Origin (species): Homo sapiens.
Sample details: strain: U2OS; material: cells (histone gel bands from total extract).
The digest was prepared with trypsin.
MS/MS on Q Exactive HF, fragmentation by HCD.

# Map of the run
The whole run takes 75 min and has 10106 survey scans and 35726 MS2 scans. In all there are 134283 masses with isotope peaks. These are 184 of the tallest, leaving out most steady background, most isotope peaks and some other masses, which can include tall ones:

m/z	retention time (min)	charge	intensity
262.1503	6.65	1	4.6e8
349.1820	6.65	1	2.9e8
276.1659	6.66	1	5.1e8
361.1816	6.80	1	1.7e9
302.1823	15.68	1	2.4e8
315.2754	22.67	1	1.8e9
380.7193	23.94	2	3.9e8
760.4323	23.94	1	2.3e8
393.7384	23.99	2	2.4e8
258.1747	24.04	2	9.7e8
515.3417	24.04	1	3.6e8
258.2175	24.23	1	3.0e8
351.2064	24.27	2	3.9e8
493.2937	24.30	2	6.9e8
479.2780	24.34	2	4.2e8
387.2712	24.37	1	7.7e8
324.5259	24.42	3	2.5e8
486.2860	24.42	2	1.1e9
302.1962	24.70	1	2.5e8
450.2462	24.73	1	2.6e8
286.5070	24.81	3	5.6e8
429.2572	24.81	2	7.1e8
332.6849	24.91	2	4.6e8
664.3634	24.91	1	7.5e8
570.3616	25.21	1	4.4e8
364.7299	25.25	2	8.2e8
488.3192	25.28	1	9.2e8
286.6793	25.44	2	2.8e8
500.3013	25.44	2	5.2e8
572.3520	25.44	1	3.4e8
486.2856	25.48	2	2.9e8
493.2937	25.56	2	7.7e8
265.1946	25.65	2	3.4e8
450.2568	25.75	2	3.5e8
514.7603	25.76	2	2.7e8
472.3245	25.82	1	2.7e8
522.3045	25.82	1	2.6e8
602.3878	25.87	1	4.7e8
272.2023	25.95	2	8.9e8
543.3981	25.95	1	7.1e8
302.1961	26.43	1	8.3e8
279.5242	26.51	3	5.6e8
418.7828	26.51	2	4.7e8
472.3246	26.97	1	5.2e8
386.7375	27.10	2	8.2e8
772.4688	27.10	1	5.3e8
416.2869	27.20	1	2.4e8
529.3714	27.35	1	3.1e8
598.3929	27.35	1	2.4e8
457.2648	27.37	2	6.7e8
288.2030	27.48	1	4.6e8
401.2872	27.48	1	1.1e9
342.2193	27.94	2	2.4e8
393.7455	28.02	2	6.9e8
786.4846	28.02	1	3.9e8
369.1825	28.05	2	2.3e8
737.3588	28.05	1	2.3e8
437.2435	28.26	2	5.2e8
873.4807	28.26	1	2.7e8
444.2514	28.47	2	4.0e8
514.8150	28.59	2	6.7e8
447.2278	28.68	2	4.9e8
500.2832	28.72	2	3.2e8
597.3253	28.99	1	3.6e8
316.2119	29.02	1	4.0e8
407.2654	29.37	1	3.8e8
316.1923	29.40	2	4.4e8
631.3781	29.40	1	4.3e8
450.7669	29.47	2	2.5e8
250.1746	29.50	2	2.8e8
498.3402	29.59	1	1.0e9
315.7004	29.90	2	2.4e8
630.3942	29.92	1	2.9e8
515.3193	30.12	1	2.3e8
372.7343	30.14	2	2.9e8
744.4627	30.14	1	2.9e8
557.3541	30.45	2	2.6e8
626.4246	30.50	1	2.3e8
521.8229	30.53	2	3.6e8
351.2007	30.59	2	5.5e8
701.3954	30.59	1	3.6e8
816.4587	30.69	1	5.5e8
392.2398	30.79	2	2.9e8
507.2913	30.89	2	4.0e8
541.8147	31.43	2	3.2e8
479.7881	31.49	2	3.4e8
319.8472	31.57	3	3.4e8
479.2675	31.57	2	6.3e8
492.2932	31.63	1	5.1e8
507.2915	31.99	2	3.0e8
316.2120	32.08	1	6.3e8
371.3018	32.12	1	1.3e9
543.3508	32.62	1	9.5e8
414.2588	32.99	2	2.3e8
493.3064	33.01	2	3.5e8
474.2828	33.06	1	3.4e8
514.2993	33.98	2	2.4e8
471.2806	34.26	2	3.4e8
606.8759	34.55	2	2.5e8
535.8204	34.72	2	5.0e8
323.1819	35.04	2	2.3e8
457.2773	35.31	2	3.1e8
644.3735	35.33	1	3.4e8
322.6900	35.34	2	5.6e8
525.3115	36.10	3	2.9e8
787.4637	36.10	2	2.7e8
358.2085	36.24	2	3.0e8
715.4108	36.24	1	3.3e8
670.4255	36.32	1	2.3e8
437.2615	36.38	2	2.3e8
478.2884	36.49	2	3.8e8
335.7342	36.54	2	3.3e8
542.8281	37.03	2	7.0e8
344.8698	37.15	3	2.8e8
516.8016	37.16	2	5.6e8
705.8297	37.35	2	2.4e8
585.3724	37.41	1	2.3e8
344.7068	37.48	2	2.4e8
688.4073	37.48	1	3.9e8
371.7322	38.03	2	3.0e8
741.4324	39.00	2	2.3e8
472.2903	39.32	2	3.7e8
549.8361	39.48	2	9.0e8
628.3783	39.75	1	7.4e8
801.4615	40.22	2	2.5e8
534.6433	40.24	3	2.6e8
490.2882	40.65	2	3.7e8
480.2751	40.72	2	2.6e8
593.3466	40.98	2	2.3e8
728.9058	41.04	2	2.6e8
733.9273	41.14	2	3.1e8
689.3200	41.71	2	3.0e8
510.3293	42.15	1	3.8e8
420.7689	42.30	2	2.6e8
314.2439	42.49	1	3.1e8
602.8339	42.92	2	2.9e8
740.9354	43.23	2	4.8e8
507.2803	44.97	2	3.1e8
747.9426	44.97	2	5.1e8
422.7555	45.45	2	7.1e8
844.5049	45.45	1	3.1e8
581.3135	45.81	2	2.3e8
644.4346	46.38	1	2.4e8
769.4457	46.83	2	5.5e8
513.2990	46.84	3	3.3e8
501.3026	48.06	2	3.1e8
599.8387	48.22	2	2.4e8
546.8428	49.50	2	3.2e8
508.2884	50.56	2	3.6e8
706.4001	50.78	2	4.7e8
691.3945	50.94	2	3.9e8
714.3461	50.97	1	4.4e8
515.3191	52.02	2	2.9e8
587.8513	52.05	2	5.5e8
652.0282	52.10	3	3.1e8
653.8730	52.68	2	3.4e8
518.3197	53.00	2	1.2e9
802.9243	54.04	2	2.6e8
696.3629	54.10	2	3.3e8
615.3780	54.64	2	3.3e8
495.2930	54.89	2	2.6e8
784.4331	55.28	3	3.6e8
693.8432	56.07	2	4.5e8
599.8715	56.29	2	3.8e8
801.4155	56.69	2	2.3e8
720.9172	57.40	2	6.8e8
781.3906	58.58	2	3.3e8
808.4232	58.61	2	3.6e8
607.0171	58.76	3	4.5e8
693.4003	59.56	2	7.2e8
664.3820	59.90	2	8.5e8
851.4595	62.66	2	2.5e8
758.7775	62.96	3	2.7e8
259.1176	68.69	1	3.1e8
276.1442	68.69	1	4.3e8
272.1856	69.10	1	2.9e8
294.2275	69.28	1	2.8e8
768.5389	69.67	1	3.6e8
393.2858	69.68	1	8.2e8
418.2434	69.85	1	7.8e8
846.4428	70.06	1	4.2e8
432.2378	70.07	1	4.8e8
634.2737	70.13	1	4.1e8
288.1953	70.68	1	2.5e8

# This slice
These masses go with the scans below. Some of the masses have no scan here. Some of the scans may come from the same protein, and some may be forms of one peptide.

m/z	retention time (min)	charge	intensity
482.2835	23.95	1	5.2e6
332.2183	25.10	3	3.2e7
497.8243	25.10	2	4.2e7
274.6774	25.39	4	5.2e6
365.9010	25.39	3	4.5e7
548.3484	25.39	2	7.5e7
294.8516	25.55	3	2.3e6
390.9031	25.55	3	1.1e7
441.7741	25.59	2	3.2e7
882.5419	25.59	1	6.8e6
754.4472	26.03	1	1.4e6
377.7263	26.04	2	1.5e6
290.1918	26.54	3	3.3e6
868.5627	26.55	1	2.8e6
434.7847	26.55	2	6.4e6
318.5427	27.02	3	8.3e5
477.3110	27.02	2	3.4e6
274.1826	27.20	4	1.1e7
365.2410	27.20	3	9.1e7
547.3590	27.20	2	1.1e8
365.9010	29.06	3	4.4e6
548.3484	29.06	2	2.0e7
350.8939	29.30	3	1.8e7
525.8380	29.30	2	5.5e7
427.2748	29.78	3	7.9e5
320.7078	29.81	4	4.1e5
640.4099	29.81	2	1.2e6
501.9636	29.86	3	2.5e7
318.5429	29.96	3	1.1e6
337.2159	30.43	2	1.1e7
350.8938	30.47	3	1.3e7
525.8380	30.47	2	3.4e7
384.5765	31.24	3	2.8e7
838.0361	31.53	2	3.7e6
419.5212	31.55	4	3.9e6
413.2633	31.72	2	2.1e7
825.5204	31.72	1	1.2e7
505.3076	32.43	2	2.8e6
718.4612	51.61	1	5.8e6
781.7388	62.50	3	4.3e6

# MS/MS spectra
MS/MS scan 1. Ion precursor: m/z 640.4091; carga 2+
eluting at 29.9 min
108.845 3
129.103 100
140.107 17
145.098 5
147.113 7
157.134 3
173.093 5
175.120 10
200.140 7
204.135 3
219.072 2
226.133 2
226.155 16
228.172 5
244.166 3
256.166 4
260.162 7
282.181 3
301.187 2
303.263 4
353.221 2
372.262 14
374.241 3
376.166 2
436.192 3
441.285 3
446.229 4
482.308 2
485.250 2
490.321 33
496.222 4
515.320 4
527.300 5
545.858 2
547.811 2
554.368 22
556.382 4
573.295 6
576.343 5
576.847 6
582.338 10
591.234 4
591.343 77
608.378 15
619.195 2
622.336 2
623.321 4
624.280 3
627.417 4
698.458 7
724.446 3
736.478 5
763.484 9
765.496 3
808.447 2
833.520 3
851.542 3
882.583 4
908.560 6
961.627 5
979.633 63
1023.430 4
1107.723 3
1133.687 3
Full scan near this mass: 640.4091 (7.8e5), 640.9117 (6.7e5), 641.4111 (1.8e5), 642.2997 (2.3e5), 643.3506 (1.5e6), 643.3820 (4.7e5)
Likeliest peptide: TAKPK[+56.0262]AAK[+56.0262]PKK
Estimated confidence: 0.90
Alternative assignments: n/a
Protein: Histone H1.4 (H1-4, P10412)
Assignments: 147.11 y1 | 372.26 y3 | 556.38 y4 | 627.42 y5 | 698.46 y6 | 882.58 y7 | 979.63 y8 | 490.32 y8++ | 1107.72 y9 | 554.37 y9++ | 173.09 b2 | 301.19 b3 | 724.45 b7 | 908.56 b8 | 129.10 y1-H2O | 545.86 y9-NH3++ | 145.10 a2 | 353.22 internal-PK[+56.0262]A | 608.38 internal-PK[+56.0262]AAK[+56.0262]

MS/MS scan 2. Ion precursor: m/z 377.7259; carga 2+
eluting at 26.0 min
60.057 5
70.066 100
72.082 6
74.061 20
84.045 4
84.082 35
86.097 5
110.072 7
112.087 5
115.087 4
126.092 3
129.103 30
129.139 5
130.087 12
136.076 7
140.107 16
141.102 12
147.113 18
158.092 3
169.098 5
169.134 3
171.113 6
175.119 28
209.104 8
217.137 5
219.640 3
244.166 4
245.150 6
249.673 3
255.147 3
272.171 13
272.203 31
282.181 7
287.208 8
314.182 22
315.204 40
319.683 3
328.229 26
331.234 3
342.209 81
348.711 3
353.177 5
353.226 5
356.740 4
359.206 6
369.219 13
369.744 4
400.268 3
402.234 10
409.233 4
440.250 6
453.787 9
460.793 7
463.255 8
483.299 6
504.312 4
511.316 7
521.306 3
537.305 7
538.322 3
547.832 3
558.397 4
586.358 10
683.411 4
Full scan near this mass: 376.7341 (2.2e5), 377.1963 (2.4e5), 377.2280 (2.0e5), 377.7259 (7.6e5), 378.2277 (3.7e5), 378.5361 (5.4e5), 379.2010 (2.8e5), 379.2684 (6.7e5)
Likeliest peptide: APK[+56.0262]SPAK
Estimated confidence: 0.90
Alternative assignments: n/a
Protein: Histone H1.4 (H1-4, P10412)
Assignments: 147.11 y1 | 315.20 y3 | 402.23 y4 | 586.36 y5 | 683.41 y6 | 342.21 y6++ | 169.10 b2 | 440.25 b4 | 537.31 b5 | 129.10 y1-H2O | 130.09 y1-NH3 | 141.10 a2 | 369.22 precursor-NH3++ | 282.18 internal-PK[+56.0262] | 70.07 P immonium | 84.08 K-NH3 immonium

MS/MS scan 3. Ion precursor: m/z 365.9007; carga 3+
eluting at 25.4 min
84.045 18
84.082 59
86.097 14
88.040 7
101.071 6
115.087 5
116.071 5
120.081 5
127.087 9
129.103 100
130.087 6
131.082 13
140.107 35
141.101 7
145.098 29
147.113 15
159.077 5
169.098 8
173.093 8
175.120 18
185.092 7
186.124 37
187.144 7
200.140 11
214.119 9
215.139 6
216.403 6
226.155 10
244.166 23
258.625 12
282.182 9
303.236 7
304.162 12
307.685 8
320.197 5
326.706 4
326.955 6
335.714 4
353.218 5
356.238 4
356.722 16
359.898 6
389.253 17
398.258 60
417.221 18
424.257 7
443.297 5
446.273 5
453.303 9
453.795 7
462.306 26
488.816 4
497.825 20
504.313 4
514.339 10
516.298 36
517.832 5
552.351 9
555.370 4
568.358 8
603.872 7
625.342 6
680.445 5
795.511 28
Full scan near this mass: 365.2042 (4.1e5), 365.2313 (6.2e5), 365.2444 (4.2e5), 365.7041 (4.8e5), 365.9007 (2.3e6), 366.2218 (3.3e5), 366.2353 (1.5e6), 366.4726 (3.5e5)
Against scan 1, this peptide measures about 184.12 Da lighter. The peaks in common include that scan's b2 and y1. Shifted by that mass, divided by the ion's charge: scan 1's y5 to 443.30 (y4 here), y6 to 514.34 (y5 here), y8 to 795.51 (y7 here), y8++ to 398.26 (y7++ here), y9++ to 462.31 (y8++ here).
Likeliest peptide: TAKPK[+56.0262]AAKPK
Estimated confidence: 0.85
Alternative assignments: n/a
Protein: Histone H1.4 (H1-4, P10412)
Assignments: 147.11 y1 | 244.17 y2 | 443.30 y4 | 514.34 y5 | 795.51 y7 | 398.26 y7++ | 462.31 y8++ | 497.83 y9++ | 173.09 b2 | 129.10 y1-H2O | 130.09 y1-NH3 | 226.16 y2-H2O | 453.80 y8-NH3++ | 145.10 a2 | 359.90 precursor-H2O+++ | 353.22 internal-PK[+56.0262]A | 424.26 internal-PK[+56.0262]AA | 552.35 internal-PK[+56.0262]AAK | 84.08 K-NH3 immonium

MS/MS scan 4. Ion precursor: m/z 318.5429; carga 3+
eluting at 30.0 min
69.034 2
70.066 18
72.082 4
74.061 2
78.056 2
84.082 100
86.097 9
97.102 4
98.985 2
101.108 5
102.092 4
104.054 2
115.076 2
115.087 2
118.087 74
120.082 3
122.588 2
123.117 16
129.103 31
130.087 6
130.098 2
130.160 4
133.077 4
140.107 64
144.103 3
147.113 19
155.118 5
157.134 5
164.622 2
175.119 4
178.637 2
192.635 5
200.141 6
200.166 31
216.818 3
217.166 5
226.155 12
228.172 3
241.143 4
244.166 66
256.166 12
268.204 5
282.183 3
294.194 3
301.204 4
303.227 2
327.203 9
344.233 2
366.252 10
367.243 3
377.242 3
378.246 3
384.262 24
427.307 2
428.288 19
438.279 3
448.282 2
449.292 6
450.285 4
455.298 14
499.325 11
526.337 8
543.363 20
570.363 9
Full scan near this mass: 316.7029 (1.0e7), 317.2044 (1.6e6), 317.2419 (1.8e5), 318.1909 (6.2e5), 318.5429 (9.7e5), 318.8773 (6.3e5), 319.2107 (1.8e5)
Likeliest peptide: KAK[+56.0262]AAK[+56.0262]PK
Estimated confidence: 0.50
Alternative assignments: K[+56.0262]AKAAK[+56.0262]PK - 0.35
The doubt is over which residue is modified.
Protein: Histone H1.4 (H1-4, P10412)
Assignments (first sequence): 147.11 y1 | 74.06 y1++ | 244.17 y2 | 122.59 y2++ | 428.29 y3 | 499.33 y4 | 570.36 y5 | 200.14 b2 | 384.26 b3 | 192.64 b3++ | 455.30 b4 | 526.34 b5 | 129.10 y1-H2O | 130.09 y1-NH3 | 226.16 y2-H2O | 366.25 b3-H2O | 101.11 a1 | 427.31 a4 | 327.20 internal-AK[+56.0262]A | 70.07 P immonium | 84.08 K-NH3 immonium

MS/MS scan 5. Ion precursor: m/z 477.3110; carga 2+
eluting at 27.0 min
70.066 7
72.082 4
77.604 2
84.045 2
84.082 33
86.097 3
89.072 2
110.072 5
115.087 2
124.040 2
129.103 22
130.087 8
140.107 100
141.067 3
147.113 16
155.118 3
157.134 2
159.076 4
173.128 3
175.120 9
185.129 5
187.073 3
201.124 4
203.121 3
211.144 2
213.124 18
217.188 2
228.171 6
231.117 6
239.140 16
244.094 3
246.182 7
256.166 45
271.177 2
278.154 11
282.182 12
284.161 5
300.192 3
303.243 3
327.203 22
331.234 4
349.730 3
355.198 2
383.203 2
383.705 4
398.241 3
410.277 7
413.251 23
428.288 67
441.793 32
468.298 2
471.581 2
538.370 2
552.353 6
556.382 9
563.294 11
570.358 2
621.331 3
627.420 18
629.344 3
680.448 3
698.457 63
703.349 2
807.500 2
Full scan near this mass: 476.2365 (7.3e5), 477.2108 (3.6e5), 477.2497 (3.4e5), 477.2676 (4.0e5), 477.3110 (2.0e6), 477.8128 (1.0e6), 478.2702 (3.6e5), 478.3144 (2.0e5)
Likeliest peptide: AK[+56.0262]AAKPK[+56.0262]K
Estimated confidence: 0.90
Alternative assignments: n/a
Protein: Histone H1.4 (H1-4, P10412)
Assignments: 147.11 y1 | 331.23 y2 | 428.29 y3 | 556.38 y4 | 627.42 y5 | 698.46 y6 | 349.73 y6++ | 441.79 y7++ | 256.17 b2 | 327.20 b3 | 398.24 b4 | 129.10 y1-H2O | 130.09 y1-NH3 | 410.28 y3-H2O | 538.37 y4-H2O | 239.14 b2-NH3 | 228.17 a2 | 271.18 internal-AAK | 282.18 internal-PK[+56.0262] | 70.07 P immonium | 84.08 K-NH3 immonium

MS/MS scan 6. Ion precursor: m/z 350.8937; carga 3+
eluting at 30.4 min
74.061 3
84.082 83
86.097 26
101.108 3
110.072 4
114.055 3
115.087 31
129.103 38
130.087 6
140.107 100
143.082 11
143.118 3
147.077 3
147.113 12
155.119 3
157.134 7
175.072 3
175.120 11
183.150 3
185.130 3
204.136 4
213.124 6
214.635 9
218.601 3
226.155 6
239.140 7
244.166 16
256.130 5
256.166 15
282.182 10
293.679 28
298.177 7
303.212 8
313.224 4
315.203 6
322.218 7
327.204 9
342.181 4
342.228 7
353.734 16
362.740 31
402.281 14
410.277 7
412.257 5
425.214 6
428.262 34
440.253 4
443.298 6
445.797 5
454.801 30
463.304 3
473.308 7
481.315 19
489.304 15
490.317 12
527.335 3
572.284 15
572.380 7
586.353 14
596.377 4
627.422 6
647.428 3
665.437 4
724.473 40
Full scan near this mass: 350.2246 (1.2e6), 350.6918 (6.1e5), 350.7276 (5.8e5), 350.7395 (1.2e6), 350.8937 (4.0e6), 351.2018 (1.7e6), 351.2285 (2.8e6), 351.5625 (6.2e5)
Likeliest peptide: AAK[+56.0262]PK[+56.0262]KAPK
Estimated confidence: 0.85
Alternative assignments: n/a
Protein: Histone H1.4 (H1-4, P10412)
Assignments: 147.11 y1 | 74.06 y1++ | 244.17 y2 | 315.20 y3 | 443.30 y4 | 627.42 y5 | 724.47 y6 | 362.74 y6++ | 454.80 y7++ | 490.32 y8++ | 143.08 b2 | 327.20 b3 | 129.10 y1-H2O | 130.09 y1-NH3 | 226.16 y2-H2O | 298.18 y3-NH3 | 115.09 a2 | 410.28 internal-PK[+56.0262]K | 481.32 internal-PK[+56.0262]KA | 84.08 K-NH3 immonium | 101.11 K immonium

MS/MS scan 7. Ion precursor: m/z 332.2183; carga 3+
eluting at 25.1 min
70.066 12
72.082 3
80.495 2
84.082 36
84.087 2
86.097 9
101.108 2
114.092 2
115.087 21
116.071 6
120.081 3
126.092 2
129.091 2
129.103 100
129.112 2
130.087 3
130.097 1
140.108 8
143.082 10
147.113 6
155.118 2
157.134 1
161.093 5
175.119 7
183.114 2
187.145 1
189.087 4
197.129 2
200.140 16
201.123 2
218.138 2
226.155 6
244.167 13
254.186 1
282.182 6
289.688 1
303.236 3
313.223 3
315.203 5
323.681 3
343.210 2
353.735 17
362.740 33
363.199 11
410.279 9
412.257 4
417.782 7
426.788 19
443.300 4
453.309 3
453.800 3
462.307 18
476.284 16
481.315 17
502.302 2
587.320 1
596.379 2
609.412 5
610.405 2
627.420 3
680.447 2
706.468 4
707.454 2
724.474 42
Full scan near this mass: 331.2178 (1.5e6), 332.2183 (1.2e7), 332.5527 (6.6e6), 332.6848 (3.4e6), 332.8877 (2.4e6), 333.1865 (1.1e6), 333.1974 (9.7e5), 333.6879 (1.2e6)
Relative to scan 6, this peptide measures about 56.03 Da lighter. The peaks in common include that scan's b2, y1, y2, y3, y4, y5, y6 and y6++. Moved by the same mass, divided by the ion's charge: scan 6's y7++ to 426.79, y8++ to 462.31.
Likeliest peptide: AAKPK[+56.0262]KAPK
Estimated confidence: 0.80
Alternative assignments: AAKPKK[+56.0262]APK - 0.10
The doubt is over which residue is modified.
Protein: Histone H1.4 (H1-4, P10412)
Assignments (first sequence): 147.11 y1 | 244.17 y2 | 315.20 y3 | 443.30 y4 | 627.42 y5 | 724.47 y6 | 362.74 y6++ | 426.79 y7++ | 462.31 y8++ | 143.08 b2 | 680.45 b6 | 129.10 y1-H2O | 130.09 y1-NH3 | 226.16 y2-H2O | 115.09 a2 | 410.28 internal-KPK[+56.0262] | 481.32 internal-AKPK[+56.0262] | 70.07 P immonium | 84.08 K-NH3 immonium | 101.11 K immonium

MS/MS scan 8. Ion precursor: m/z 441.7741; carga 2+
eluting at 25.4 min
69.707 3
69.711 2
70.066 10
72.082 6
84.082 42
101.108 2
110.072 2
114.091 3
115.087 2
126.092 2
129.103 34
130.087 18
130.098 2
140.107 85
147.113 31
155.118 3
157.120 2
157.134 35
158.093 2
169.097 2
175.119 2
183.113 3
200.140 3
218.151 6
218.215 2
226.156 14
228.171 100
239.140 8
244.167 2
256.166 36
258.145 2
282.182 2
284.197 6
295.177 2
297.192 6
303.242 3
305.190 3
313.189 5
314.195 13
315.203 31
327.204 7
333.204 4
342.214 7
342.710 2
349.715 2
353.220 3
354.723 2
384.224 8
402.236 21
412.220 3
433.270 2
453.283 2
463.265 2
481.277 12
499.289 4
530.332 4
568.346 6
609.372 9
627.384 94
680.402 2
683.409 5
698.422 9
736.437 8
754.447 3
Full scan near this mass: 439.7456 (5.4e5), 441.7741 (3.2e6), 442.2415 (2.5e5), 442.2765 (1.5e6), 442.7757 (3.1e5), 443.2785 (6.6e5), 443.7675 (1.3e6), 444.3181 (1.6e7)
Compared with scan 2, this peptide measures about 128.10 Da heavier. The peaks in common include that scan's y1, y3 and y4. Moved by the same mass: scan 2's b4 to 568.35 (b5 here).
Likeliest peptide: K[+56.0262]APKSPAK
Estimated confidence: 0.90
Alternative assignments: n/a
Protein: Histone H1.4 (H1-4, P10412)
Assignments: 147.11 y1 | 218.15 y2 | 315.20 y3 | 402.24 y4 | 530.33 y5 | 627.38 y6 | 314.20 y6++ | 698.42 y7 | 349.72 y7++ | 256.17 b2 | 353.22 b3 | 568.35 b5 | 333.20 b6++ | 736.44 b7 | 129.10 y1-H2O | 130.09 y1-NH3 | 200.14 y2-H2O | 297.19 y3-H2O | 384.22 y4-H2O | 609.37 y6-H2O | 305.19 y6-H2O++ | 239.14 b2-NH3 | 157.13 a1 | 228.17 a2 | 169.10 internal-AP | 226.16 internal-PK | 295.18 internal-PKS-H2O | 313.19 internal-PKS | 481.28 internal-PKSPA | 70.07 P immonium | 84.08 K-NH3 immonium | 101.11 K immonium

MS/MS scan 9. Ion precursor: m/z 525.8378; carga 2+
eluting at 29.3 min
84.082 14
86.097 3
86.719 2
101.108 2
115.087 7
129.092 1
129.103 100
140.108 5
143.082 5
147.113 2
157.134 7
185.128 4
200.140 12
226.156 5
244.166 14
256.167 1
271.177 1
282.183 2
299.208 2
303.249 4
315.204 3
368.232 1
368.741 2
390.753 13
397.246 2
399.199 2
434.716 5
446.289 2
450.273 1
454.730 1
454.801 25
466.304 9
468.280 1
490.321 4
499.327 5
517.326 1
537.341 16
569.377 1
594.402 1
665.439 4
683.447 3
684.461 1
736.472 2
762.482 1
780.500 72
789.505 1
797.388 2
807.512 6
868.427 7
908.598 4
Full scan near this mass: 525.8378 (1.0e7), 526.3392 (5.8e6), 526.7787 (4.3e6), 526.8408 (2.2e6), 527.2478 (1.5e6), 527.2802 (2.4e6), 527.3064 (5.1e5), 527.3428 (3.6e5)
Same neutral mass as scan 6, at another charge. A modification may sit on another residue here, which would move the fragments between the two sites. The peaks in common include that scan's b2, y1, y2, y3, y7++ and y8++.
Likeliest peptide: AAKPK[+56.0262]K[+56.0262]APK
Estimated confidence: 0.90
Alternative assignments: n/a
Protein: Histone H1.4 (H1-4, P10412)
Assignments: 147.11 y1 | 244.17 y2 | 315.20 y3 | 499.33 y4 | 683.45 y5 | 780.50 y6 | 390.75 y6++ | 908.60 y7 | 454.80 y7++ | 490.32 y8++ | 143.08 b2 | 271.18 b3 | 368.23 b4 | 736.47 b6 | 368.74 b6++ | 807.51 b7 | 129.10 y1-H2O | 226.16 y2-H2O | 446.29 y7-NH3++ | 789.51 b7-H2O | 115.09 a2 | 517.33 precursor-NH3++ | 200.14 internal-AK | 256.17 internal-K[+56.0262]A | 282.18 internal-PK[+56.0262] | 466.30 internal-PK[+56.0262]K[+56.0262] | 537.34 internal-PK[+56.0262]K[+56.0262]A | 594.40 internal-KPK[+56.0262]K[+56.0262] | 84.08 K-NH3 immonium | 101.11 K immonium

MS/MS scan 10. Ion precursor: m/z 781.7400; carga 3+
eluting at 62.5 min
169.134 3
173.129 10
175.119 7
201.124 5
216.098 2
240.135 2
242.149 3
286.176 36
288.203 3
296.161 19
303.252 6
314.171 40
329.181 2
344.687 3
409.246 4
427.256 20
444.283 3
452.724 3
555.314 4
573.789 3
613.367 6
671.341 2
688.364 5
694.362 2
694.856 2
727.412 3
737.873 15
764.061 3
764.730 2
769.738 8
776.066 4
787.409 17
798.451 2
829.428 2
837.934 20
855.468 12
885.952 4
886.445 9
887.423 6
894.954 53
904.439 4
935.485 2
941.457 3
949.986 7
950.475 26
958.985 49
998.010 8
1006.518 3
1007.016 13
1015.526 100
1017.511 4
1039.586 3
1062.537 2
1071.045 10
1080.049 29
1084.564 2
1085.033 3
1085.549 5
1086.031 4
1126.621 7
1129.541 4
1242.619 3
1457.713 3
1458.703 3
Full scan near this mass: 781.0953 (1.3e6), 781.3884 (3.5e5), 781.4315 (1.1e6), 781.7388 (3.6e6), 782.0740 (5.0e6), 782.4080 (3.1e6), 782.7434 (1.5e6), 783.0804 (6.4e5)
Likeliest peptide: K[+56.0262]ELQNTVSQLLESEGWNRR
Estimated confidence: 0.85
Alternative assignments: n/a
Protein: tRNA methyltransferase 10 homolog C (TRMT10C, Q7L0Y3)
Assignments: 175.12 y1 | 688.36 y5 | 344.69 y5++ | 904.44 y7 | 452.72 y7++ | 573.79 y9++ | 694.36 y11++ | 737.87 y12++ | 787.41 y13++ | 837.93 y14++ | 894.95 y15++ | 958.99 y16++ | 1015.53 y17++ | 1080.05 y18++ | 314.17 b2 | 427.26 b3 | 555.31 b4 | 1084.56 b9 | 949.99 b16++ | 671.34 y5-NH3 | 887.42 y7-NH3 | 1129.54 y9-NH3 | 1242.62 y10-NH3 | 1457.71 y12-NH3 | 829.43 y14-NH3++ | 885.95 y15-H2O++ | 950.48 y16-NH3++ | 1006.52 y17-H2O++ | 1071.05 y18-H2O++ | 296.16 b2-H2O | 409.25 b3-H2O | 941.46 b16-NH3++ | 286.18 a2 | 776.07 precursor-NH3+++ | 173.13 internal-TV-CO | 201.12 internal-TV | 216.10 internal-NT | 242.15 internal-LQ | 329.18 internal-SQL

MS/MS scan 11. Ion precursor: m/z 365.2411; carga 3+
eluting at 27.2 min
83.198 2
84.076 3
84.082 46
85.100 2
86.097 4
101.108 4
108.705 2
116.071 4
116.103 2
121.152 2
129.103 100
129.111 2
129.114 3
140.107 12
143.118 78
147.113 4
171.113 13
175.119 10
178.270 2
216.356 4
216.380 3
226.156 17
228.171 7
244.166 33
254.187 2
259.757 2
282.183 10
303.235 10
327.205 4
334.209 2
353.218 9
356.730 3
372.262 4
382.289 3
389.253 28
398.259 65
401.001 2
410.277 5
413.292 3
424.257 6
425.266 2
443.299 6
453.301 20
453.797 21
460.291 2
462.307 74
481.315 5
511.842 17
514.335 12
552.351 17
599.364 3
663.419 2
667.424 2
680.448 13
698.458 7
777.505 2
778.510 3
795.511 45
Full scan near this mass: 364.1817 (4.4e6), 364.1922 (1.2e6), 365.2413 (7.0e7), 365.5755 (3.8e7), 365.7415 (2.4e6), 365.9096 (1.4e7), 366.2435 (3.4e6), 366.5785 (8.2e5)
Likeliest peptide: AVKPK[+56.0262]AAKPK
Estimated confidence: 0.90
Alternative assignments: n/a
Protein: Histone H1.4 (H1-4, P10412) (or a close relative)
Assignments: 147.11 y1 | 244.17 y2 | 372.26 y3 | 443.30 y4 | 514.34 y5 | 698.46 y6 | 795.51 y7 | 398.26 y7++ | 462.31 y8++ | 511.84 y9++ | 171.11 b2 | 129.10 y1-H2O | 226.16 y2-H2O | 453.80 y8-NH3++ | 282.18 b3-NH3 | 353.22 b7-NH3++ | 143.12 a2 | 228.17 internal-VK | 327.21 internal-K[+56.0262]AA | 410.28 internal-KPK[+56.0262] | 424.26 internal-PK[+56.0262]AA | 481.32 internal-KPK[+56.0262]A | 552.35 internal-PK[+56.0262]AAK | 84.08 K-NH3 immonium | 101.11 K immonium

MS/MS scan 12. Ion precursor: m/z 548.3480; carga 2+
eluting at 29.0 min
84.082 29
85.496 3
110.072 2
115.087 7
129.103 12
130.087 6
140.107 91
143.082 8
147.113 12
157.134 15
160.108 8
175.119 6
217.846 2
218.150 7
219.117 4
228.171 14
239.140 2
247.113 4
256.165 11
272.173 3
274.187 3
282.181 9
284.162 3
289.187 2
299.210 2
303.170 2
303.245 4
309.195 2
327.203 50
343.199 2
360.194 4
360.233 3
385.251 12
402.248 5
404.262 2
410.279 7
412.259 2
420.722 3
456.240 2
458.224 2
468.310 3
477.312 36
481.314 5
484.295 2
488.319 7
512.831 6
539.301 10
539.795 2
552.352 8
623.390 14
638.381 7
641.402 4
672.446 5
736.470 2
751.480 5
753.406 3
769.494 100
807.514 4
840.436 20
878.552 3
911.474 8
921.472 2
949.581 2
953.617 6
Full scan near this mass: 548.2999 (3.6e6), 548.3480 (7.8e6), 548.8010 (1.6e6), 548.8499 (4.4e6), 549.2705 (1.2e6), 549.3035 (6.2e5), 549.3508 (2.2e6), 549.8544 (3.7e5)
Likeliest peptide: AAK[+56.0262]PK[+56.0262]KAAAK
Estimated confidence: 0.70
Alternative assignments: AAK[+56.0262]PKK[+56.0262]AAAK - 0.20
The doubt is over which residue is modified.
Protein: Histone H1.4 (H1-4, P10412)
Assignments (first sequence): 147.11 y1 | 218.15 y2 | 289.19 y3 | 488.32 y5 | 672.45 y6 | 769.49 y7 | 385.25 y7++ | 953.62 y8 | 477.31 y8++ | 512.83 y9++ | 143.08 b2 | 327.20 b3 | 736.47 b6 | 807.51 b7 | 404.26 b7++ | 878.55 b8 | 949.58 b9 | 129.10 y1-H2O | 130.09 y1-NH3 | 343.20 y4-NH3 | 309.20 b3-H2O | 115.09 a2 | 299.21 a3 | 228.17 internal-AK[+56.0262]-CO | 256.17 internal-AK[+56.0262] | 282.18 internal-K[+56.0262]P | 410.28 internal-PK[+56.0262]K | 481.31 internal-PK[+56.0262]KA | 552.35 internal-PK[+56.0262]KAA | 623.39 internal-PK[+56.0262]KAAA | 84.08 K-NH3 immonium

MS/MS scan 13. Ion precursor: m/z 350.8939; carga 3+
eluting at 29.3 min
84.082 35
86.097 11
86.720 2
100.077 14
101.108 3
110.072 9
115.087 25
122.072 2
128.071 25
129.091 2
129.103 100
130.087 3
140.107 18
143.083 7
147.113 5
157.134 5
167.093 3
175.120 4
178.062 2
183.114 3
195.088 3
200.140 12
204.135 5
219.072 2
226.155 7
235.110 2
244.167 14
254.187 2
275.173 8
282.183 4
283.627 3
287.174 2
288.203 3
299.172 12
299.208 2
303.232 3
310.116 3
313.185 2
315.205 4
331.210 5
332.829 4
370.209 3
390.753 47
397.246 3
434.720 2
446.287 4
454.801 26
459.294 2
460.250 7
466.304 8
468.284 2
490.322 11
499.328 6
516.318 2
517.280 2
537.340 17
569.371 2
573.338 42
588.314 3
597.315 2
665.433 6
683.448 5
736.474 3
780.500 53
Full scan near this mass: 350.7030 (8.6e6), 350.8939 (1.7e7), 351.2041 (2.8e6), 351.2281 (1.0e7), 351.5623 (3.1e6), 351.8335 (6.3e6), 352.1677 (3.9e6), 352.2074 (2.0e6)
Same precursor as scan 6. A modification may sit on another residue here, which would move the fragments between the two sites. Shared peaks include that scan's b2, y1, y2, y3, y7++ and y8++.
Likeliest peptide: AAKPK[+56.0262]K[+56.0262]APK
Estimated confidence: 0.90
Alternative assignments: n/a
Protein: Histone H1.4 (H1-4, P10412)
Assignments: 147.11 y1 | 244.17 y2 | 315.21 y3 | 499.33 y4 | 683.45 y5 | 780.50 y6 | 390.75 y6++ | 454.80 y7++ | 490.32 y8++ | 143.08 b2 | 736.47 b6 | 129.10 y1-H2O | 130.09 y1-NH3 | 226.16 y2-H2O | 446.29 y7-NH3++ | 115.09 a2 | 466.30 internal-PK[+56.0262]K[+56.0262] | 537.34 internal-PK[+56.0262]K[+56.0262]A | 84.08 K-NH3 immonium | 101.11 K immonium

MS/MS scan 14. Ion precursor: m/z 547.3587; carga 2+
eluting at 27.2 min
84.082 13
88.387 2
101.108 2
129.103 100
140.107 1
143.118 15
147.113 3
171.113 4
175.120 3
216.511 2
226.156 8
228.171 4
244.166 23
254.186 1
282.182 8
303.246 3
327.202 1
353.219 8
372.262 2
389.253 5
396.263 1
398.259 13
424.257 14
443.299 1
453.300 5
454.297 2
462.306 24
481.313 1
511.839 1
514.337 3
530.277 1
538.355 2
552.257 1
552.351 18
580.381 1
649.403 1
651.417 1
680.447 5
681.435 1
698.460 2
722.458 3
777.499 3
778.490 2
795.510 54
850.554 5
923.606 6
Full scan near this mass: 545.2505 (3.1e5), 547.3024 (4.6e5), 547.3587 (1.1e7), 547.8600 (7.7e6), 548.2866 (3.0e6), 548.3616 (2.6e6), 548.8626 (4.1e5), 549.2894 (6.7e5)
Same neutral mass as scan 11, at another charge and at about the same time. The peaks in common include that scan's y3, y4, y5, y6, y7, y7++, y8++ and y9++.
Likeliest peptide: AVKPK[+56.0262]AAKPK
Estimated confidence: 0.90
Alternative assignments: n/a
Protein: Histone H1.4 (H1-4, P10412) (or a close relative)
Assignments: 147.11 y1 | 244.17 y2 | 372.26 y3 | 443.30 y4 | 514.34 y5 | 698.46 y6 | 795.51 y7 | 398.26 y7++ | 923.61 y8 | 462.31 y8++ | 511.84 y9++ | 171.11 b2 | 396.26 b4 | 580.38 b5 | 651.42 b6 | 722.46 b7 | 850.55 b8 | 129.10 y1-H2O | 226.16 y2-H2O | 681.44 y6-NH3 | 778.49 y7-NH3 | 282.18 b3-NH3 | 353.22 b7-NH3++ | 143.12 a2 | 538.36 precursor-H2O++ | 228.17 internal-VK | 327.20 internal-K[+56.0262]AA | 424.26 internal-PK[+56.0262]AA | 481.31 internal-KPK[+56.0262]A | 552.35 internal-PK[+56.0262]AAK | 649.40 internal-PK[+56.0262]AAKP | 84.08 K-NH3 immonium | 101.11 K immonium

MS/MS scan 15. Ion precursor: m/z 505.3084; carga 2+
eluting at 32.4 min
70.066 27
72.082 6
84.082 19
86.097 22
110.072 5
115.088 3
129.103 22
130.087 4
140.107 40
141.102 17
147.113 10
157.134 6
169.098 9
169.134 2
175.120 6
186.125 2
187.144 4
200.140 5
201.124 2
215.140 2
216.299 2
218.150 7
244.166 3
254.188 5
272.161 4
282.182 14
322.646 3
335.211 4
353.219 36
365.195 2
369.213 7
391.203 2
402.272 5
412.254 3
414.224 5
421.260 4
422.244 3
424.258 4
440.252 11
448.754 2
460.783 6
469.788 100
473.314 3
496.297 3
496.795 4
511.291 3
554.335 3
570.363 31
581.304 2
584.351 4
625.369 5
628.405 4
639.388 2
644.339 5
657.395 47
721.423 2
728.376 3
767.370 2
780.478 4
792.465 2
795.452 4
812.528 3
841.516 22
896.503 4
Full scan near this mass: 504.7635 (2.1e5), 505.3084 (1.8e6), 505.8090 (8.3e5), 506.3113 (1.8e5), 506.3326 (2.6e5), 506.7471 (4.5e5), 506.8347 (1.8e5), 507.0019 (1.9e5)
Relative to scan 2, the neutral mass is about 255.16 Da heavier. Shared peaks include scan 2's b2, b4 and y1. Shifted by that mass, divided by the ion's charge: scan 2's b5 to 792.47 (b7 here), y3 to 570.36 (y5 here), y4 to 657.40 (y6 here), y5 to 841.52 (y7 here), y6++ to 469.79 (y8++ here).
Likeliest peptide: APK[+56.0262]SPAK[+56.0262]AK
Estimated confidence: 0.90
Alternative assignments: n/a
Protein: Histone H1.4 (H1-4, P10412)
Assignments: 147.11 y1 | 218.15 y2 | 402.27 y3 | 473.31 y4 | 570.36 y5 | 657.40 y6 | 841.52 y7 | 421.26 y7++ | 469.79 y8++ | 169.10 b2 | 353.22 b3 | 440.25 b4 | 792.47 b7 | 129.10 y1-H2O | 130.09 y1-NH3 | 200.14 y2-H2O | 201.12 y2-NH3 | 639.39 y6-H2O | 412.25 y7-H2O++ | 460.78 y8-H2O++ | 335.21 b3-H2O | 422.24 b4-H2O | 141.10 a2 | 496.30 precursor-H2O++ | 496.80 precursor-NH3++ | 244.17 internal-K[+56.0262]S-CO | 254.19 internal-PK[+56.0262]-CO | 272.16 internal-K[+56.0262]S | 282.18 internal-PK[+56.0262] | 369.21 internal-PK[+56.0262]S | 424.26 internal-PAK[+56.0262]A | 721.42 internal-PK[+56.0262]SPAK[+56.0262] | 70.07 P immonium | 84.08 K-NH3 immonium

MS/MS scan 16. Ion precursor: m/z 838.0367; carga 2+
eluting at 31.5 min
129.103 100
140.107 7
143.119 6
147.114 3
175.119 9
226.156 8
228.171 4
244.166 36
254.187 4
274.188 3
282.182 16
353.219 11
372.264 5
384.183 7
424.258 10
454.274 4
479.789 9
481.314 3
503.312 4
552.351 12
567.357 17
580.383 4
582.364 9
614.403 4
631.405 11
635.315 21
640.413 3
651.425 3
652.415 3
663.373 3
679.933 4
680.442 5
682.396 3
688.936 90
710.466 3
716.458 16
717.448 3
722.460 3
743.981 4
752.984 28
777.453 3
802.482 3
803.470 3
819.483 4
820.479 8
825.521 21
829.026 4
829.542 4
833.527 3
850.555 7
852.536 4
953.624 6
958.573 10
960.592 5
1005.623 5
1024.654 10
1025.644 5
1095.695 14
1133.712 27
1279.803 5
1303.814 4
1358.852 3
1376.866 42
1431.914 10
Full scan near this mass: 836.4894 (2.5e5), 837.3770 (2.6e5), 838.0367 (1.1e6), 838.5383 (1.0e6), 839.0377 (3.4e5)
Compared with scan 14, the neutral mass is about 581.36 Da heavier. Shared peaks include that scan's b5, b6, b7, b8, y1, y2 and y3. Moved by the same mass, divided by the ion's charge: that scan's y4 to 1024.65 (y9 here), y5 to 1095.70 (y10 here), y6 to 1279.80 (y11 here), y7 to 1376.87 (y12 here), y7++ to 688.94 (y12++ here).
Likeliest peptide: AVKPK[+56.0262]AAKPK[+56.0262]TAKPK
Estimated confidence: 0.85
Alternative assignments: n/a
Protein: Histone H1.4 (H1-4, P10412)
Assignments: 147.11 y1 | 244.17 y2 | 372.26 y3 | 825.52 y7 | 953.62 y8 | 1024.65 y9 | 1095.70 y10 | 1279.80 y11 | 640.41 y11++ | 1376.87 y12 | 688.94 y12++ | 752.98 y13++ | 580.38 b5 | 651.43 b6 | 722.46 b7 | 850.56 b8 | 1303.81 b12 | 652.42 b12++ | 1431.91 b13 | 716.46 b13++ | 129.10 y1-H2O | 226.16 y2-H2O | 710.47 y6-H2O | 631.41 y11-H2O++ | 1358.85 y12-H2O | 679.93 y12-H2O++ | 743.98 y13-H2O++ | 282.18 b3-NH3 | 353.22 b7-NH3++ | 833.53 b8-NH3 | 143.12 a2 | 829.03 precursor-H2O++ | 228.17 internal-VK | 424.26 internal-PK[+56.0262]AA | 481.31 internal-KPK[+56.0262]A | 552.35 internal-PK[+56.0262]AAK | 582.36 internal-PK[+56.0262]TAK

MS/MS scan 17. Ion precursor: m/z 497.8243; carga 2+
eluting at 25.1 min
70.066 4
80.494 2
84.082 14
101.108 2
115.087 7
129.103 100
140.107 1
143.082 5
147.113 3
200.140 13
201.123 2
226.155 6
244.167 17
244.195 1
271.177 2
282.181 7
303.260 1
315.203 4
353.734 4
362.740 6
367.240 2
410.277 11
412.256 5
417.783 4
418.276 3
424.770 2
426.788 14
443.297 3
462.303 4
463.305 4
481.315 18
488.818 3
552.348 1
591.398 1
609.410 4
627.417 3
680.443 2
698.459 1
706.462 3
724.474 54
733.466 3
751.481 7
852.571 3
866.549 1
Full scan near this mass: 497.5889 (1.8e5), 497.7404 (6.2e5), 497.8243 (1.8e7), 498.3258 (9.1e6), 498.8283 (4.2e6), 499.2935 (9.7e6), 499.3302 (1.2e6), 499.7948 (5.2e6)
Compared with scan 6, this peptide measures about 56.03 Da lighter. The peaks in common include scan 6's b2, y1, y2, y3, y4, y5, y6 and y6++. Moved by the same mass, divided by the ion's charge: that scan's b3 to 271.18, y7++ to 426.79, y8++ to 462.30.
Likeliest peptide: AAKPK[+56.0262]KAPK
Estimated confidence: 0.90
Alternative assignments: n/a
Protein: Histone H1.4 (H1-4, P10412)
Assignments: 147.11 y1 | 244.17 y2 | 315.20 y3 | 443.30 y4 | 627.42 y5 | 724.47 y6 | 362.74 y6++ | 852.57 y7 | 426.79 y7++ | 462.30 y8++ | 143.08 b2 | 271.18 b3 | 552.35 b5 | 680.44 b6 | 751.48 b7 | 424.77 b8++ | 129.10 y1-H2O | 226.16 y2-H2O | 418.28 y7-NH3++ | 733.47 b7-H2O | 367.24 b7-H2O++ | 115.09 a2 | 488.82 precursor-H2O++ | 200.14 internal-AK | 282.18 internal-PK[+56.0262] | 410.28 internal-KPK[+56.0262] | 481.32 internal-AKPK[+56.0262] | 70.07 P immonium | 84.08 K-NH3 immonium | 101.11 K immonium

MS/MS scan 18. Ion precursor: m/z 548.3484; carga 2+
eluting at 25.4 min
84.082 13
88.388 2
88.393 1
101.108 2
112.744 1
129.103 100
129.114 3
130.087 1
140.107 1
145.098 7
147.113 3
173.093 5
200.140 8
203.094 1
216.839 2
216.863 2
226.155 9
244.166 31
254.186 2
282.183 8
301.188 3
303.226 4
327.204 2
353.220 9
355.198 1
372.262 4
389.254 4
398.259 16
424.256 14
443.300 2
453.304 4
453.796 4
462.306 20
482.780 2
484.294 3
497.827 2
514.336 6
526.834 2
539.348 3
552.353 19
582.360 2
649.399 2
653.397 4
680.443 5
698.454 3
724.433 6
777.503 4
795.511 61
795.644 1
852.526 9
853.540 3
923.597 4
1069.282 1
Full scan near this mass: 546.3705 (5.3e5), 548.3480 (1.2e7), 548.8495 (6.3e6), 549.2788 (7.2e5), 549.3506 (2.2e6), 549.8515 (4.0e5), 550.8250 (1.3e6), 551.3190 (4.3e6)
The same neutral mass as scan 3, in a different charge state and at about the same time. Shared peaks include that scan's y1, y2, y4, y5, y7, y7++, y8++ and y9++.
Likeliest peptide: TAKPK[+56.0262]AAKPK
Estimated confidence: 0.90
Alternative assignments: n/a
Protein: Histone H1.4 (H1-4, P10412)
Assignments: 147.11 y1 | 244.17 y2 | 372.26 y3 | 443.30 y4 | 514.34 y5 | 698.45 y6 | 795.51 y7 | 398.26 y7++ | 923.60 y8 | 462.31 y8++ | 497.83 y9++ | 173.09 b2 | 301.19 b3 | 582.36 b5 | 653.40 b6 | 327.20 b6++ | 724.43 b7 | 852.53 b8 | 129.10 y1-H2O | 130.09 y1-NH3 | 226.16 y2-H2O | 453.80 y8-NH3++ | 145.10 a2 | 539.35 precursor-H2O++ | 200.14 internal-AK | 254.19 internal-PK[+56.0262]-CO | 282.18 internal-PK[+56.0262] | 353.22 internal-PK[+56.0262]A | 424.26 internal-PK[+56.0262]AA | 552.35 internal-PK[+56.0262]AAK | 84.08 K-NH3 immonium | 101.11 K immonium

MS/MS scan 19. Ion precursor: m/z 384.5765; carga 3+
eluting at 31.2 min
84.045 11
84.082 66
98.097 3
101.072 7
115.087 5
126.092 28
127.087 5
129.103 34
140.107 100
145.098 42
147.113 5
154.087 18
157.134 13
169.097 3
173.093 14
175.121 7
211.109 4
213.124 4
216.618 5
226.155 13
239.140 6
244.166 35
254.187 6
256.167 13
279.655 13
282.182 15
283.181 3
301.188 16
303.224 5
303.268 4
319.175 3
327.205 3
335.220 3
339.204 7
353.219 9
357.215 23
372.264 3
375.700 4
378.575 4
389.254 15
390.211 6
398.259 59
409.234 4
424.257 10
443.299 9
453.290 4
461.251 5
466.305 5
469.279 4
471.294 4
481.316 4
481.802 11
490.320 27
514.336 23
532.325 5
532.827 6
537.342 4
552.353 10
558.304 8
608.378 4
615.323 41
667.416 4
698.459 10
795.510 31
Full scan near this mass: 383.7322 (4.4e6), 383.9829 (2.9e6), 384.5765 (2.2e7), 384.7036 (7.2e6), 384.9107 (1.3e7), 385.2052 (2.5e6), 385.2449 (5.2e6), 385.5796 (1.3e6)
Against scan 18, the neutral mass is about 56.03 Da heavier. Shared peaks include that scan's y1, y2, y3, y4, y5, y6, y7 and y7++. Shifted by that mass, divided by the ion's charge: scan 18's b3 to 357.22, y8++ to 490.32.
Likeliest peptide: TAK[+56.0262]PK[+56.0262]AAKPK
Estimated confidence: 0.90
Alternative assignments: n/a
Protein: Histone H1.4 (H1-4, P10412)
Assignments: 147.11 y1 | 244.17 y2 | 372.26 y3 | 443.30 y4 | 514.34 y5 | 698.46 y6 | 795.51 y7 | 398.26 y7++ | 490.32 y8++ | 173.09 b2 | 357.22 b3 | 129.10 y1-H2O | 226.16 y2-H2O | 481.80 y8-NH3++ | 339.20 b3-H2O | 145.10 a2 | 378.58 precursor-H2O+++ | 327.21 internal-K[+56.0262]AA | 353.22 internal-AK[+56.0262]P | 424.26 internal-PK[+56.0262]AA | 466.31 internal-K[+56.0262]PK[+56.0262] | 537.34 internal-AK[+56.0262]PK[+56.0262] | 552.35 internal-PK[+56.0262]AAK | 84.08 K-NH3 immonium

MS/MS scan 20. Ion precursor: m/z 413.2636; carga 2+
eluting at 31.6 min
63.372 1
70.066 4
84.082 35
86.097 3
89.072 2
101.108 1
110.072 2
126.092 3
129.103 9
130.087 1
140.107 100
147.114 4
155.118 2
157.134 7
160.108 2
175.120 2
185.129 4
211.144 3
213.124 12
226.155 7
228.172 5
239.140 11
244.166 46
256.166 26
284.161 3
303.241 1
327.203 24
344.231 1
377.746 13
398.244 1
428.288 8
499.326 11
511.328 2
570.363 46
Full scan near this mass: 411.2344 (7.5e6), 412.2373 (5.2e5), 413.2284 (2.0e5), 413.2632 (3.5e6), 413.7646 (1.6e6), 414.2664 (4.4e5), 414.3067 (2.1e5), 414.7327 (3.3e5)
Relative to scan 5, this peptide measures about 128.09 Da lighter. Shared peaks include that scan's b2, b3, b4 and y1. Moved by the same mass, divided by the ion's charge: scan 5's y4 to 428.29 (y3 here), y5 to 499.33 (y4 here), y6 to 570.36 (y5 here), y7++ to 377.75 (y6++ here).
Likeliest peptide: AK[+56.0262]AAK[+56.0262]PK
Estimated confidence: 0.90
Alternative assignments: n/a
Protein: Histone H1.4 (H1-4, P10412)
Assignments: 147.11 y1 | 244.17 y2 | 428.29 y3 | 499.33 y4 | 570.36 y5 | 377.75 y6++ | 256.17 b2 | 327.20 b3 | 398.24 b4 | 129.10 y1-H2O | 130.09 y1-NH3 | 226.16 y2-H2O | 239.14 b2-NH3 | 228.17 a2 | 511.33 internal-K[+56.0262]AAK[+56.0262] | 70.07 P immonium | 84.08 K-NH3 immonium | 101.11 K immonium

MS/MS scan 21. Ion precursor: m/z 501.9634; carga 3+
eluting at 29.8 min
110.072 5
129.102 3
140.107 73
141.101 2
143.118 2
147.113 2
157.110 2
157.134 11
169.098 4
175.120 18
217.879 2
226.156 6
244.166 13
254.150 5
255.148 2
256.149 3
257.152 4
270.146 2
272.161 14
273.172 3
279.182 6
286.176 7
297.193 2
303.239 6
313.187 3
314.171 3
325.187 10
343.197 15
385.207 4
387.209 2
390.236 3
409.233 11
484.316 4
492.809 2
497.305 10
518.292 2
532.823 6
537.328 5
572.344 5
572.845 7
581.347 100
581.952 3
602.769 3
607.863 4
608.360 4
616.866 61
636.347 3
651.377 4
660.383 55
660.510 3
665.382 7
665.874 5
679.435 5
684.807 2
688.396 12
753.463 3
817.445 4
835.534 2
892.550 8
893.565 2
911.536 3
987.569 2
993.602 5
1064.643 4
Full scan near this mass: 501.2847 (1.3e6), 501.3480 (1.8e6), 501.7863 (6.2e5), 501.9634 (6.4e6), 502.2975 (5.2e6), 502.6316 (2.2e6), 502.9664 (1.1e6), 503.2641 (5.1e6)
Likeliest peptide: no peptide assigned

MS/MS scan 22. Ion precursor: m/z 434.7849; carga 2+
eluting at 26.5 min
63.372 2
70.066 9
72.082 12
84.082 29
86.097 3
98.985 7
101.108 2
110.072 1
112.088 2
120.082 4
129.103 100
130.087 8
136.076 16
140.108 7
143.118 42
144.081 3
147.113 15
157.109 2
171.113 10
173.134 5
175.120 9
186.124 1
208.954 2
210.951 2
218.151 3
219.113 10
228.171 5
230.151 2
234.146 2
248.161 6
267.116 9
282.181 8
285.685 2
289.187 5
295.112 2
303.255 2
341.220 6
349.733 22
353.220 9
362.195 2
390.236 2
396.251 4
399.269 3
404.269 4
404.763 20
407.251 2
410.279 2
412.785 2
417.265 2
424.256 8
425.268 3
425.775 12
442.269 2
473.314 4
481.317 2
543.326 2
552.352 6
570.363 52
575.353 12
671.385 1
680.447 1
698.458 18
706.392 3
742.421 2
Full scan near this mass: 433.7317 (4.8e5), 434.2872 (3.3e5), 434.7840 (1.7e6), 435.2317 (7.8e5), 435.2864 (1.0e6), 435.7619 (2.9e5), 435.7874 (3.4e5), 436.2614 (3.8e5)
Against scan 11, the neutral mass is about 225.15 Da lighter. The peaks in common include scan 11's b2 and y1. Shifted by that mass, divided by the ion's charge: that scan's y4 to 218.15 (y2 here), y5 to 289.19 (y3 here), y6 to 473.31 (y4 here), y7 to 570.36 (y5 here), y7++ to 285.69 (y5++ here).
Likeliest peptide: AVKPK[+56.0262]AAK
Estimated confidence: 0.90
Alternative assignments: n/a
Protein: Histone H1.4 (H1-4, P10412) (or a close relative)
Assignments: 147.11 y1 | 218.15 y2 | 289.19 y3 | 473.31 y4 | 570.36 y5 | 285.69 y5++ | 698.46 y6 | 349.73 y6++ | 399.27 y7++ | 171.11 b2 | 129.10 y1-H2O | 130.09 y1-NH3 | 341.22 y6-NH3++ | 282.18 b3-NH3 | 353.22 b7-NH3++ | 143.12 a2 | 228.17 internal-VK | 410.28 internal-KPK[+56.0262] | 424.26 internal-PK[+56.0262]AA | 481.32 internal-KPK[+56.0262]A | 70.07 P immonium | 72.08 V immonium | 84.08 K-NH3 immonium | 101.11 K immonium

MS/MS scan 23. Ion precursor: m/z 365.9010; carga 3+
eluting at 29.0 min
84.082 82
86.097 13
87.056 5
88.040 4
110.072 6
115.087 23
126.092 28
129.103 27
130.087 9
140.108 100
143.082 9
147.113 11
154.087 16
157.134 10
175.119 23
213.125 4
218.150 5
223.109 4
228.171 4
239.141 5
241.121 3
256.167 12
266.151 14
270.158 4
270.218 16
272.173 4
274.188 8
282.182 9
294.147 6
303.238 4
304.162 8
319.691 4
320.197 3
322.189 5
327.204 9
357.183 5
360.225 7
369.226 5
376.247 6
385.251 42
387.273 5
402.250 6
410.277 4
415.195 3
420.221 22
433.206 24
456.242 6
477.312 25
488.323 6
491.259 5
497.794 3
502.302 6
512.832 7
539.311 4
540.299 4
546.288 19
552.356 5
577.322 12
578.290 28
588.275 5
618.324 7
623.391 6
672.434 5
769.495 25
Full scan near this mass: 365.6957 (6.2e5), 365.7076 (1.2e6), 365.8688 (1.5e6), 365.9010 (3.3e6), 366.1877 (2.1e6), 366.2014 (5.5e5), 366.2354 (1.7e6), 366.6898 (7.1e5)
Likeliest peptide: AAK[+56.0262]PK[+56.0262]KAAAK
Estimated confidence: 0.85
Alternative assignments: n/a
Protein: Histone H1.4 (H1-4, P10412)
Assignments: 147.11 y1 | 218.15 y2 | 360.23 y4 | 488.32 y5 | 769.50 y7 | 385.25 y7++ | 477.31 y8++ | 512.83 y9++ | 143.08 b2 | 327.20 b3 | 129.10 y1-H2O | 130.09 y1-NH3 | 115.09 a2 | 410.28 internal-PK[+56.0262]K | 552.36 internal-PK[+56.0262]KAA | 623.39 internal-PK[+56.0262]KAAA | 84.08 K-NH3 immonium

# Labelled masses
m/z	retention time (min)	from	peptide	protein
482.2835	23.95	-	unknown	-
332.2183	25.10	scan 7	AAKPK[+56.0262]KAPK (site uncertain)	H1-4
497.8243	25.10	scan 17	AAKPK[+56.0262]KAPK	H1-4
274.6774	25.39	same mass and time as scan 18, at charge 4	TAKPK[+56.0262]AAKPK	H1-4
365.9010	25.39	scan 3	TAKPK[+56.0262]AAKPK	H1-4
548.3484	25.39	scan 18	TAKPK[+56.0262]AAKPK	H1-4
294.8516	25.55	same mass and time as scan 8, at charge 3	K[+56.0262]APKSPAK	H1-4
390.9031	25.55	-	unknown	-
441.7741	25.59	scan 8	K[+56.0262]APKSPAK	H1-4
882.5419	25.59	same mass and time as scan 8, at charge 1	K[+56.0262]APKSPAK	H1-4
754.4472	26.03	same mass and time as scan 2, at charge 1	APK[+56.0262]SPAK	H1-4
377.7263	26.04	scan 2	APK[+56.0262]SPAK	H1-4
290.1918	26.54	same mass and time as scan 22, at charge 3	AVKPK[+56.0262]AAK	H1-4 (or a close relative)
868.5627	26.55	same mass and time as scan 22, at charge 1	AVKPK[+56.0262]AAK	H1-4 (or a close relative)
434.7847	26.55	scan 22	AVKPK[+56.0262]AAK	H1-4 (or a close relative)
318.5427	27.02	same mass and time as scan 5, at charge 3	AK[+56.0262]AAKPK[+56.0262]K	H1-4
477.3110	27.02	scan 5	AK[+56.0262]AAKPK[+56.0262]K	H1-4
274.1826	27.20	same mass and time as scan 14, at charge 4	AVKPK[+56.0262]AAKPK	H1-4 (or a close relative)
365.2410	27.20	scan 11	AVKPK[+56.0262]AAKPK	H1-4 (or a close relative)
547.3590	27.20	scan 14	AVKPK[+56.0262]AAKPK	H1-4 (or a close relative)
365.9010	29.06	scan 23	AAK[+56.0262]PK[+56.0262]KAAAK	H1-4
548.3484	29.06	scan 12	AAK[+56.0262]PK[+56.0262]KAAAK (site uncertain)	H1-4
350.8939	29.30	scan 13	AAKPK[+56.0262]K[+56.0262]APK	H1-4
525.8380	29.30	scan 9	AAKPK[+56.0262]K[+56.0262]APK	H1-4
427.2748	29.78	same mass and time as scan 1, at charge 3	TAKPK[+56.0262]AAK[+56.0262]PKK	H1-4
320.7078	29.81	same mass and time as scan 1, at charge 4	TAKPK[+56.0262]AAK[+56.0262]PKK	H1-4
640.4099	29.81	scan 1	TAKPK[+56.0262]AAK[+56.0262]PKK	H1-4
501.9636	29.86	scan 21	unknown	-
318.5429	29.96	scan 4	KAK[+56.0262]AAK[+56.0262]PK (site uncertain)	H1-4
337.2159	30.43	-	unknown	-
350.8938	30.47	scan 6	AAK[+56.0262]PK[+56.0262]KAPK	H1-4
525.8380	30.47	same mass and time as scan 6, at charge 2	AAK[+56.0262]PK[+56.0262]KAPK	H1-4
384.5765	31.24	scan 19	TAK[+56.0262]PK[+56.0262]AAKPK	H1-4
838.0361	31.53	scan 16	AVKPK[+56.0262]AAKPK[+56.0262]TAKPK	H1-4
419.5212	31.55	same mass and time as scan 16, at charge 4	AVKPK[+56.0262]AAKPK[+56.0262]TAKPK	H1-4
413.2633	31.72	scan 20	AK[+56.0262]AAK[+56.0262]PK	H1-4
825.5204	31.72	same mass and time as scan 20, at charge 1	AK[+56.0262]AAK[+56.0262]PK	H1-4
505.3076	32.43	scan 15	APK[+56.0262]SPAK[+56.0262]AK	H1-4
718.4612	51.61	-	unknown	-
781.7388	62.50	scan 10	K[+56.0262]ELQNTVSQLLESEGWNRR	TRMT10C

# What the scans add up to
- Scans 1, 2, 3, 4, 5, 6, 7, 8, 9, 11, 12, 13, 14, 15, 16, 17, 18, 19, 20, 22 and 23: 13 peptides of Histone H1.4 (H1-4, P10412). These scans cover residues 175-217 of its 219 residues. 2 of the peptides could also come from a close relative.